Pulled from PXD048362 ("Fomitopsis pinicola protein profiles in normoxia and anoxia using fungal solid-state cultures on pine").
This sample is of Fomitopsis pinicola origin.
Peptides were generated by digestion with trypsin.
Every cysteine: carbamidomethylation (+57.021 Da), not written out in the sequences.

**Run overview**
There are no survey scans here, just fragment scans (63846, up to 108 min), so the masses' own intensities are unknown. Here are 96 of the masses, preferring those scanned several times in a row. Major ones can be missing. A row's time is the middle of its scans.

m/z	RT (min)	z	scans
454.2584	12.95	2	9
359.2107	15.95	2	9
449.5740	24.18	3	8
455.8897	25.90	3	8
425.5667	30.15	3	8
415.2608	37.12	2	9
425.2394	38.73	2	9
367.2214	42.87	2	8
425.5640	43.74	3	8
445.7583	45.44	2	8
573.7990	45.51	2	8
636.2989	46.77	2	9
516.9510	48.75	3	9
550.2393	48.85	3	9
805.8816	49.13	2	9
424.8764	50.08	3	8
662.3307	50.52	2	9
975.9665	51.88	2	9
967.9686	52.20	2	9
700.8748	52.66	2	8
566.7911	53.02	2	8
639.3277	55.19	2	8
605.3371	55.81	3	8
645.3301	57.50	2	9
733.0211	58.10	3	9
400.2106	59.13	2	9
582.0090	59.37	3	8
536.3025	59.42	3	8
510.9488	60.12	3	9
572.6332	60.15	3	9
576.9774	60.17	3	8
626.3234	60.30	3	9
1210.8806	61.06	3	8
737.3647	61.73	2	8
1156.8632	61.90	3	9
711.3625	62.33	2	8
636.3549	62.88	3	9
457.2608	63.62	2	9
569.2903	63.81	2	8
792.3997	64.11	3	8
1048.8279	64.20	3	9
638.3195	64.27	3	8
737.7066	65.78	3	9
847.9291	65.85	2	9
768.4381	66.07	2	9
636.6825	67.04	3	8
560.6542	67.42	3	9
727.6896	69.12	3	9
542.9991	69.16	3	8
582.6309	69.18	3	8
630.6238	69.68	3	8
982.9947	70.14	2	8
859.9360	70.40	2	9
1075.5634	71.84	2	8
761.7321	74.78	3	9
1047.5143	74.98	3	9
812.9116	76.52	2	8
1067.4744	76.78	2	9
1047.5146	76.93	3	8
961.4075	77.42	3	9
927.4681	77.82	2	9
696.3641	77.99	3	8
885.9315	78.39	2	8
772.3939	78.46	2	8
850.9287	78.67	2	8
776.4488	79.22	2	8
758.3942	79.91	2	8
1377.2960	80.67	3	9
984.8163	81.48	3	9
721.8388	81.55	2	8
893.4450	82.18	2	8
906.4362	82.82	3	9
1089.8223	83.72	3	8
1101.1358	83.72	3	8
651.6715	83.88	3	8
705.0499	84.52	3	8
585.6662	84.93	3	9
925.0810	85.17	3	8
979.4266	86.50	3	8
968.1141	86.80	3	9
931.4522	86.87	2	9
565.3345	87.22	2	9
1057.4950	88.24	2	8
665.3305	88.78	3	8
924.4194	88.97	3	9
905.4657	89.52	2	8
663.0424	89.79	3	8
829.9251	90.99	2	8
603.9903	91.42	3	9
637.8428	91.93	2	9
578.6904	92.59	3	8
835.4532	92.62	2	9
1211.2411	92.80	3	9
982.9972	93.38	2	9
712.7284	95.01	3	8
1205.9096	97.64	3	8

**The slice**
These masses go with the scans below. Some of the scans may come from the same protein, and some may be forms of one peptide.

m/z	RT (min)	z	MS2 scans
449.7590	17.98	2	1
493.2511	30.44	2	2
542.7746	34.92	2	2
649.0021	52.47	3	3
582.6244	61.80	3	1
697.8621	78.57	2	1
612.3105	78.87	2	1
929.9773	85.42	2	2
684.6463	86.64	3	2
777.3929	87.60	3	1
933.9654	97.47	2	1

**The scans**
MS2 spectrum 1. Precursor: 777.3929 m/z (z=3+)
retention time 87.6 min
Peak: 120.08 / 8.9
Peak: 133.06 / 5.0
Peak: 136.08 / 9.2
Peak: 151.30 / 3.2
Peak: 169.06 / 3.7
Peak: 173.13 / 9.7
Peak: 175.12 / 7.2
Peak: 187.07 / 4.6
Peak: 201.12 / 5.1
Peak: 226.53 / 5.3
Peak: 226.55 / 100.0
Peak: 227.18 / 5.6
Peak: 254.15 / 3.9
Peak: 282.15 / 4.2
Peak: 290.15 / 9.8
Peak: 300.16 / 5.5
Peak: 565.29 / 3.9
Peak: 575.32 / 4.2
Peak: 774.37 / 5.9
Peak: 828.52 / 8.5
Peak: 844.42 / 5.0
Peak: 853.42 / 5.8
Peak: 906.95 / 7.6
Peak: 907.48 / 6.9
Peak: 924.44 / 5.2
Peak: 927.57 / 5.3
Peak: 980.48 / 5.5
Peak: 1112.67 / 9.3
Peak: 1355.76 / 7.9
Plausible peptides: {"EGLAFSLATLSDHTIGGAALDDR": "fairly high"}
Protein: Actin-like ATPase domain-containing protein (FOMPIDRAFT_1168206, S8DXH0, Fomitopsis schrenkii)
Assigned peaks:
mz,ion
175.12,y(1)
290.15,y(2)
774.37,y(8)
187.07,b(2)
300.16,b(3)
169.06,b(2)-H2O
282.15,b(3)-H2O
120.08,imm. F

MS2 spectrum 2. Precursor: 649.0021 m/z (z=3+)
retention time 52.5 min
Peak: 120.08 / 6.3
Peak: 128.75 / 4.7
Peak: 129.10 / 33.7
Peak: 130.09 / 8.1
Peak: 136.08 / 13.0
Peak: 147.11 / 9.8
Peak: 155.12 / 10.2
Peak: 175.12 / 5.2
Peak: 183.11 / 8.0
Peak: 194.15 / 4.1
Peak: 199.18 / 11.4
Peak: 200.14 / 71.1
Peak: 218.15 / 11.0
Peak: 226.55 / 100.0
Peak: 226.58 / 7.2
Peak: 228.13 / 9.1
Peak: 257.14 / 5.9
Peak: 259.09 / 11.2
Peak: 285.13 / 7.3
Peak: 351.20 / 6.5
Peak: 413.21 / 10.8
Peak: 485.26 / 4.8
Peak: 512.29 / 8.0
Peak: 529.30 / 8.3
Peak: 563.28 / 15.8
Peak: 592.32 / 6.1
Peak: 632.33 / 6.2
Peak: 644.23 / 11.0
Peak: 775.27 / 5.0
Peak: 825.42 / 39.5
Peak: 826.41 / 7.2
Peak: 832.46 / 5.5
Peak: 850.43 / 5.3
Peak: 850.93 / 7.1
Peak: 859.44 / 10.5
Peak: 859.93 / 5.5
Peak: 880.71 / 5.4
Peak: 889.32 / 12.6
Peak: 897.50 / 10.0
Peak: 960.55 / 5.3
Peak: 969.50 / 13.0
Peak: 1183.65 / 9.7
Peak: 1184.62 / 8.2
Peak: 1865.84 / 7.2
Plausible peptides: {"NIEEYITIHDEELKAK": "fairly high"}
Protein: sphingolipid C(9)-methyltransferase (FOMPIDRAFT_1044244, S8F2T0, Fomitopsis schrenkii)
Assigned peaks:
mz,ion
147.11,y(1)
218.15,y(2)
832.46,y(7)
969.50,y(8)
485.26,y(8)++
1183.65,y(10)
592.32,y(10)++
859.44,y(14)++
228.13,b(2)
129.10,y(1)-H2O
130.09,y(1)-NH3
850.43,y(14)-H2O++
850.93,y(14)-NH3++
200.14,a(2)
136.08,imm. Y

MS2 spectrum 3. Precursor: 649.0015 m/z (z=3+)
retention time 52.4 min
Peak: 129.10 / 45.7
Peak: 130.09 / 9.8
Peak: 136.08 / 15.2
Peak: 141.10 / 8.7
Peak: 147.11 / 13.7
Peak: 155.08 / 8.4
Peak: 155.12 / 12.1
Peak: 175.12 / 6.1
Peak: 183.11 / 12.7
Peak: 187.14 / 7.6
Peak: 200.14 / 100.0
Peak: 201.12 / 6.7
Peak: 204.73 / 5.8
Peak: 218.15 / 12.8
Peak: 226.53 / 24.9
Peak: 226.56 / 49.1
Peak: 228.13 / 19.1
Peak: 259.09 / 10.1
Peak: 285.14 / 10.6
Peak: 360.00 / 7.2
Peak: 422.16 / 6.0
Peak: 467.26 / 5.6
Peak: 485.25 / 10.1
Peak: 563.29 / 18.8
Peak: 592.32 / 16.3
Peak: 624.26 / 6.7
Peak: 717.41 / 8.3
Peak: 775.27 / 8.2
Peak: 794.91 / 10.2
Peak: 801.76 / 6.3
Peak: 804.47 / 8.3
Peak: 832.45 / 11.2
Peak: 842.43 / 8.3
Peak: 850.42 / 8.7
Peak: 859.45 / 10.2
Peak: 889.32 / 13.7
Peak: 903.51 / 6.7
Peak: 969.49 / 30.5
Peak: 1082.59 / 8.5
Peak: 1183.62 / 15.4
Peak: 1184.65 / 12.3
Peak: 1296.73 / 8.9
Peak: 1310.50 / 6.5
The same precursor as scan 2 and at about the same time. Shared peaks include that scan's y(1), y(2), y(7), y(8), y(8)++, y(10), y(10)++ and y(14)++.
Plausible peptides: {"NIEEYITIHDEELKAK": "high"}
Protein: sphingolipid C(9)-methyltransferase (FOMPIDRAFT_1044244, S8F2T0, Fomitopsis schrenkii)
Assigned peaks:
mz,ion
147.11,y(1)
218.15,y(2)
717.41,y(6)
832.45,y(7)
969.49,y(8)
485.25,y(8)++
1082.59,y(9)
1183.62,y(10)
592.32,y(10)++
1296.73,y(11)
794.91,y(13)++
859.45,y(14)++
228.13,b(2)
129.10,y(1)-H2O
130.09,y(1)-NH3
201.12,y(2)-NH3
850.42,y(14)-H2O++
200.14,a(2)
259.09,internal EE
422.16,internal EEY
136.08,imm. Y

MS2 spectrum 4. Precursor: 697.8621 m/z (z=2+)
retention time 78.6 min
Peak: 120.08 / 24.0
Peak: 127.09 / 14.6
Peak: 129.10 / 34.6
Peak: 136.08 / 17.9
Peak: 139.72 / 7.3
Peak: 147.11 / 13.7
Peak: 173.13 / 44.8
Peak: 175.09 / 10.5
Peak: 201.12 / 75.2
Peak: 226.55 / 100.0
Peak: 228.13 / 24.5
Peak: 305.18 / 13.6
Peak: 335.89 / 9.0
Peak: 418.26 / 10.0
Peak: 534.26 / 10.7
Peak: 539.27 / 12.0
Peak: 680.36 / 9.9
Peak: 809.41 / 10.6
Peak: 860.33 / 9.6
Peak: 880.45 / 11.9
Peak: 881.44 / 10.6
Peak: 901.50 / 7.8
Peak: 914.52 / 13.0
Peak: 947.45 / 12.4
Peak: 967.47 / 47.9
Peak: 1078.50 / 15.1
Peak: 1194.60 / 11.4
Plausible peptides: {"SLVQSAEDFLGTK": "high"}
Protein: Actin-like ATPase domain-containing protein (FOMPIDRAFT_1168206, S8DXH0, Fomitopsis schrenkii)
Assigned peaks:
mz,ion
147.11,y(1)
305.18,y(3)
418.26,y(4)
680.36,y(6)
809.41,y(7)
880.45,y(8)
967.47,y(9)
1194.60,y(11)
201.12,b(2)
129.10,y(1)-H2O
1078.50,y(10)-NH3
539.27,y(10)-H2O++
173.13,a(2)
228.13,internal VQ
120.08,imm. F

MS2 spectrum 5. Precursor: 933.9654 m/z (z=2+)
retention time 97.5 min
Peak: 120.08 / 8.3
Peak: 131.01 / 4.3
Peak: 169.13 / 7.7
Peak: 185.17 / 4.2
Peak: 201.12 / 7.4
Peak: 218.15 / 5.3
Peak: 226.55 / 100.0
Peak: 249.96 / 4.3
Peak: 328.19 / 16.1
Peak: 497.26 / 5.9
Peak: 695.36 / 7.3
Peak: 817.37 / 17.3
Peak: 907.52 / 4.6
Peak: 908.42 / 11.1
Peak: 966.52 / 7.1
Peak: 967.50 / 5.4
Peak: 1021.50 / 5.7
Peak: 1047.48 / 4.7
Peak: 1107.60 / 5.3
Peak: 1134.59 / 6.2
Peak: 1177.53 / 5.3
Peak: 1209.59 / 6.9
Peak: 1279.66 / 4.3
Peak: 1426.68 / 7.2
Plausible peptides: {"VLDIGCGWGTLCAFVAK": "fairly high"}
Protein: sphingolipid C(9)-methyltransferase (FOMPIDRAFT_1044244, S8F2T0, Fomitopsis schrenkii)
Assigned peaks:
mz,ion
218.15,y(2)
695.36,y(6)
966.52,y(9)
1426.68,y(13)
328.19,b(3)
201.12,y(2)-NH3
1134.59,y(10)-H2O
185.17,a(2)
120.08,imm. F

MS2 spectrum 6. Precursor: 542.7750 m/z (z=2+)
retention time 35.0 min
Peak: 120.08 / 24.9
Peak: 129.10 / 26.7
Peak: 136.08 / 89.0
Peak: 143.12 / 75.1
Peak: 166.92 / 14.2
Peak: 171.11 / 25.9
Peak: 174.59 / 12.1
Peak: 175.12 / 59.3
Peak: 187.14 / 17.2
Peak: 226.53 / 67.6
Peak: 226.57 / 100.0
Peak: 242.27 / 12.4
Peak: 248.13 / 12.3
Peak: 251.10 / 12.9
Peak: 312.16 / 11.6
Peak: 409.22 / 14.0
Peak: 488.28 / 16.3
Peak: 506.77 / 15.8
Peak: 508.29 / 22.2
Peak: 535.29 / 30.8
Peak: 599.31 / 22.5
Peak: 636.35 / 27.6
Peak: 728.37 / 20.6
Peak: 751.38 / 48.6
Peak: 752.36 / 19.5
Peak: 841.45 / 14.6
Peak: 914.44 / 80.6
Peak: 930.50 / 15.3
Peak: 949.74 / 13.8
Plausible peptides: {"AVYDQVYAR": "high"}
Protein: Actin-like ATPase domain-containing protein (FOMPIDRAFT_1168206, S8DXH0, Fomitopsis schrenkii)
Assigned peaks:
mz,ion
175.12,y(1)
409.22,y(3)
508.29,y(4)
636.35,y(5)
751.38,y(6)
914.44,y(7)
171.11,b(2)
143.12,a(2)
136.08,imm. Y

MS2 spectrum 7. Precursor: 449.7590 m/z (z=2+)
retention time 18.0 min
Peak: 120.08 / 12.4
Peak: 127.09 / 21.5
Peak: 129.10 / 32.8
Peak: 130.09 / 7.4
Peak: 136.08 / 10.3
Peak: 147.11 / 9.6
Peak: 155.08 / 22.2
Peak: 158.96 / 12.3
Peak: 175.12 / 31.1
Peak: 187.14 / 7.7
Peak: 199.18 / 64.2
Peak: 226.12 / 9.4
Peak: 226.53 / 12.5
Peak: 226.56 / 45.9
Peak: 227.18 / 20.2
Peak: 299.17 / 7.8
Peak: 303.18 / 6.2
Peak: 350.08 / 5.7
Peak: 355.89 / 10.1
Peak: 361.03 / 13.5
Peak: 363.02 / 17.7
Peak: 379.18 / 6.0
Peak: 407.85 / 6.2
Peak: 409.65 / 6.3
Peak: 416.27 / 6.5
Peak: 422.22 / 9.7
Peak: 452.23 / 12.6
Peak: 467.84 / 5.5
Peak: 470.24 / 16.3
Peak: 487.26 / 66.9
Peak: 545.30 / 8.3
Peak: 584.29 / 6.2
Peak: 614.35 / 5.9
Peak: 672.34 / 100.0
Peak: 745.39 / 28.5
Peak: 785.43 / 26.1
Plausible peptides: {"ILGQPSQR": "fairly high"}
Protein: sphingolipid C(9)-methyltransferase (FOMPIDRAFT_1044244, S8F2T0, Fomitopsis schrenkii)
Assigned peaks:
mz,ion
175.12,y(1)
303.18,y(2)
487.26,y(4)
672.34,y(6)
785.43,y(7)
227.18,b(2)
470.24,y(4)-NH3
199.18,a(2)
226.12,internal QP
299.17,internal LGQ

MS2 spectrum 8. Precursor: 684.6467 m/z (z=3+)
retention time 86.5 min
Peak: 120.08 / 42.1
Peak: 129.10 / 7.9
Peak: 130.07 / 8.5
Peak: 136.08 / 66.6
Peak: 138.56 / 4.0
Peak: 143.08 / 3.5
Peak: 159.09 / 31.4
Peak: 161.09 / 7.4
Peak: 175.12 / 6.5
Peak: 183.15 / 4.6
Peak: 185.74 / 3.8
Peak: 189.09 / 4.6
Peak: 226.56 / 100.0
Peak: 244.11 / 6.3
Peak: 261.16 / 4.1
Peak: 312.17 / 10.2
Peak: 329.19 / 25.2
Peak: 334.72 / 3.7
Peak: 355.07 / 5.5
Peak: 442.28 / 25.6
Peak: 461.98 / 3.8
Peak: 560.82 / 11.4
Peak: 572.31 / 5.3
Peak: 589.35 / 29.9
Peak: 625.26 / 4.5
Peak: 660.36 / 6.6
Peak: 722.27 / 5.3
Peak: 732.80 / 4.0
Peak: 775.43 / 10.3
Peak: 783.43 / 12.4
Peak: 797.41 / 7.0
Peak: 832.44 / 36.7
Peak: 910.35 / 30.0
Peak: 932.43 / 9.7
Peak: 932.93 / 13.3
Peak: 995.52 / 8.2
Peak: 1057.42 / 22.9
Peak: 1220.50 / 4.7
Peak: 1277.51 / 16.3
Plausible peptides: {"STYDRGDDFYGWFLGPR": "high"}
Protein: sphingolipid C(9)-methyltransferase (FOMPIDRAFT_1044244, S8F2T0, Fomitopsis schrenkii)
Assigned peaks:
mz,ion
175.12,y(1)
329.19,y(3)
442.28,y(4)
589.35,y(5)
775.43,y(6)
832.44,y(7)
995.52,y(8)
932.43,y(15)++
189.09,b(2)
910.35,b(8)
1057.42,b(9)
1220.50,b(10)
1277.51,b(11)
312.17,y(3)-NH3
572.31,y(5)-NH3
161.09,a(2)
244.11,internal GW
120.08,imm. F
136.08,imm. Y
159.09,imm. W
932.93,y(15)++ M+1

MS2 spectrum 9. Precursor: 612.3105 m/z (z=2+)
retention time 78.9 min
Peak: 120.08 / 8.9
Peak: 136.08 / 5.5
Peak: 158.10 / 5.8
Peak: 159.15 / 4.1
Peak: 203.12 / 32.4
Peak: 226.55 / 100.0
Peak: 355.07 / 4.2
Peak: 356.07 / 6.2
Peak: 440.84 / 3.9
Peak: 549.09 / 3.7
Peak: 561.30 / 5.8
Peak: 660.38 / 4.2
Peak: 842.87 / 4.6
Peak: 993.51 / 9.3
Plausible peptides: {"MVGFEVWEVK": "fairly high"}
Protein: Actin-like ATPase domain-containing protein (FOMPIDRAFT_1168206, S8DXH0, Fomitopsis schrenkii)
Assigned peaks:
mz,ion
561.30,y(4)
660.38,y(5)
993.51,y(8)
203.12,a(2)
120.08,imm. F

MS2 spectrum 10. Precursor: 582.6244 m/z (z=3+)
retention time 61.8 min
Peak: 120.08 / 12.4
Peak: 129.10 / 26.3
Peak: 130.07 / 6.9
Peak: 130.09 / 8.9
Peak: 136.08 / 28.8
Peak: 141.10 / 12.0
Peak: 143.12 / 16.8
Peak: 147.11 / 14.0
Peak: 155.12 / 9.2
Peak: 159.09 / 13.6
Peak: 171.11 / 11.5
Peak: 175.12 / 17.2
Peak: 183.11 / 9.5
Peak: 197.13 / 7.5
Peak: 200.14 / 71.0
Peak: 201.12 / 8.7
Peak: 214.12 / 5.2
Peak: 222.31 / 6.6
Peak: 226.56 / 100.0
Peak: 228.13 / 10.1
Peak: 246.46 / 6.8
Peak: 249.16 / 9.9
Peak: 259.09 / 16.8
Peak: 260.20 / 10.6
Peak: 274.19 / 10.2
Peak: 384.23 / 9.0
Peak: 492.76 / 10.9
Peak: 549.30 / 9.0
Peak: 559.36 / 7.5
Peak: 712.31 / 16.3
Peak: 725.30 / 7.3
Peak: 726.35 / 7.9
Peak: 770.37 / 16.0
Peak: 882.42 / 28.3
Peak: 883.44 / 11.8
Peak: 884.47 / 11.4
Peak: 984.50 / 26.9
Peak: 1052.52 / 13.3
Relative to scan 3, this peptide measures about 199.13 Da lighter. Shared peaks include that scan's b(2) and y(1). Shifted by that mass, divided by the ion's charge: scan 3's y(8) to 770.37 (y(6) here), y(10) to 984.50 (y(8) here), y(10)++ to 492.76 (y(8)++ here).
Plausible peptides: {"NIEEYITIHDEELK": "high"}
Protein: sphingolipid C(9)-methyltransferase (FOMPIDRAFT_1044244, S8F2T0, Fomitopsis schrenkii)
Assigned peaks:
mz,ion
147.11,y(1)
260.20,y(2)
770.37,y(6)
883.44,y(7)
984.50,y(8)
492.76,y(8)++
549.30,y(9)++
228.13,b(2)
129.10,y(1)-H2O
130.09,y(1)-NH3
200.14,a(2)
136.08,imm. Y

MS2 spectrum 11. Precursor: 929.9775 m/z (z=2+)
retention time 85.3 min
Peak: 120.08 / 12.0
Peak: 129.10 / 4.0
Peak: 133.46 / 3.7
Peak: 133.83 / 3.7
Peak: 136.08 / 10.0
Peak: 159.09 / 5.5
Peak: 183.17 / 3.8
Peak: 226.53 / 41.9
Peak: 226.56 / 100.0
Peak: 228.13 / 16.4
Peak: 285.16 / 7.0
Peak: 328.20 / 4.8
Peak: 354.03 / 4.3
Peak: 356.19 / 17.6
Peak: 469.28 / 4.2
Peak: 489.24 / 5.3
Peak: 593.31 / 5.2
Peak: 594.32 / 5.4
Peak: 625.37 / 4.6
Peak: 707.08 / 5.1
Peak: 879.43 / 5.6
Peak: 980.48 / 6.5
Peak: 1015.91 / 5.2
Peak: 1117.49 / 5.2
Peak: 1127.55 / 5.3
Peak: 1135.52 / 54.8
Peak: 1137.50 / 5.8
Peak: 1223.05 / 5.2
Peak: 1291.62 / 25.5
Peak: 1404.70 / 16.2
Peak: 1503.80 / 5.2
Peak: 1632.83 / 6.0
Plausible peptides: {"VQGAVIGVPTWFDDAQR": "high"}
Protein: Actin-like ATPase domain-containing protein (FOMPIDRAFT_1168206, S8DXH0, Fomitopsis schrenkii)
Assigned peaks:
mz,ion
489.24,y(4)
1135.52,y(9)
1291.62,y(11)
1404.70,y(12)
228.13,b(2)
285.16,b(3)
356.19,b(4)
625.37,b(7)
1117.49,y(9)-H2O
120.08,imm. F
159.09,imm. W

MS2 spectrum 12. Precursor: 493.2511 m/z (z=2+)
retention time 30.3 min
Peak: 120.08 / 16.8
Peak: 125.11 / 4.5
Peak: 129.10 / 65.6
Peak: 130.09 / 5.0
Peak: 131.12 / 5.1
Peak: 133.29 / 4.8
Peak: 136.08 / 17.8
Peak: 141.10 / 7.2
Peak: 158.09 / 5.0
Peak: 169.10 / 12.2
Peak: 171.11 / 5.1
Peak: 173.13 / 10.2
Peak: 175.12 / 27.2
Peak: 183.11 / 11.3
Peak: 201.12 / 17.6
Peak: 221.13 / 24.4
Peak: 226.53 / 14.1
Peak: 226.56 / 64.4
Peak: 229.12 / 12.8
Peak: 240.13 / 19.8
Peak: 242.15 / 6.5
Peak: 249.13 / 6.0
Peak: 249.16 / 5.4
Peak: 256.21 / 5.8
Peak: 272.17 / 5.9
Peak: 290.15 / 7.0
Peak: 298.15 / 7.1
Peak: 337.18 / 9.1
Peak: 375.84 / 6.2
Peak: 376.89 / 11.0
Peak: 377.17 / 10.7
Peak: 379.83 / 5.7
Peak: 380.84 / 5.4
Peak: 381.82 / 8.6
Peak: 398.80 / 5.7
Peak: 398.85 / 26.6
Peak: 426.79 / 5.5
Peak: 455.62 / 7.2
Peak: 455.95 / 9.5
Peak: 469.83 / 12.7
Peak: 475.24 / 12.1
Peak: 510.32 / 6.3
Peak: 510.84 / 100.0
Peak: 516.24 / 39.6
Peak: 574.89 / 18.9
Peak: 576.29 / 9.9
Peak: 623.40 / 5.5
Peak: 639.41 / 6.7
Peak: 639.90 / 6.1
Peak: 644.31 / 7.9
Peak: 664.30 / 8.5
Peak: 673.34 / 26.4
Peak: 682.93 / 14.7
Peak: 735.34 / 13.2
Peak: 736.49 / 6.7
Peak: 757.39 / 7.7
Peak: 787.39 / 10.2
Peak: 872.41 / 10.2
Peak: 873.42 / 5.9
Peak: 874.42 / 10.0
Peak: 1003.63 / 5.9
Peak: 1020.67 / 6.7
Plausible peptides: {"LDLQPEDR": "high"}
Protein: sphingolipid C(9)-methyltransferase (FOMPIDRAFT_1044244, S8F2T0, Fomitopsis schrenkii)
Assigned peaks:
mz,ion
175.12,y(1)
290.15,y(2)
516.24,y(4)
644.31,y(5)
757.39,y(6)
872.41,y(7)
229.12,b(2)
158.09,y(1)-NH3
201.12,a(2)

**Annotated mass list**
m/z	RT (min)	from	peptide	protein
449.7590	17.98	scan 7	ILGQPSQR	sphingolipid C(9)-methyltransferase (S8F2T0)
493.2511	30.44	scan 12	LDLQPEDR	sphingolipid C(9)-methyltransferase (S8F2T0)
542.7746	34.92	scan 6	AVYDQVYAR	Actin-like ATPase domain-containing protein (S8DXH0)
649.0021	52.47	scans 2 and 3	NIEEYITIHDEELKAK	sphingolipid C(9)-methyltransferase (S8F2T0)
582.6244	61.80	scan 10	NIEEYITIHDEELK	sphingolipid C(9)-methyltransferase (S8F2T0)
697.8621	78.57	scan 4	SLVQSAEDFLGTK	Actin-like ATPase domain-containing protein (S8DXH0)
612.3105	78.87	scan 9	MVGFEVWEVK	Actin-like ATPase domain-containing protein (S8DXH0)
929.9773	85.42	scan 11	VQGAVIGVPTWFDDAQR	Actin-like ATPase domain-containing protein (S8DXH0)
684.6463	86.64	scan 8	STYDRGDDFYGWFLGPR	sphingolipid C(9)-methyltransferase (S8F2T0)
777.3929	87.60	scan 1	EGLAFSLATLSDHTIGGAALDDR	Actin-like ATPase domain-containing protein (S8DXH0)
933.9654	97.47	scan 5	VLDIGCGWGTLCAFVAK	sphingolipid C(9)-methyltransferase (S8F2T0)

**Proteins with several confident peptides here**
- Scans 1, 4, 6, 9 and 11: 5 peptides of Actin-like ATPase domain-containing protein (FOMPIDRAFT_1168206, S8DXH0, Fomitopsis schrenkii). These scans cover residues 167-196, 258-280, 360-368 and 522-531 of its 628 residues.
- Scans 2, 3, 5, 7, 8, 10 and 12: 6 peptides of sphingolipid C(9)-methyltransferase (FOMPIDRAFT_1044244, S8F2T0, Fomitopsis schrenkii). These scans cover residues 98-113, 185-201, 233-257 and 465-472 of its 486 residues.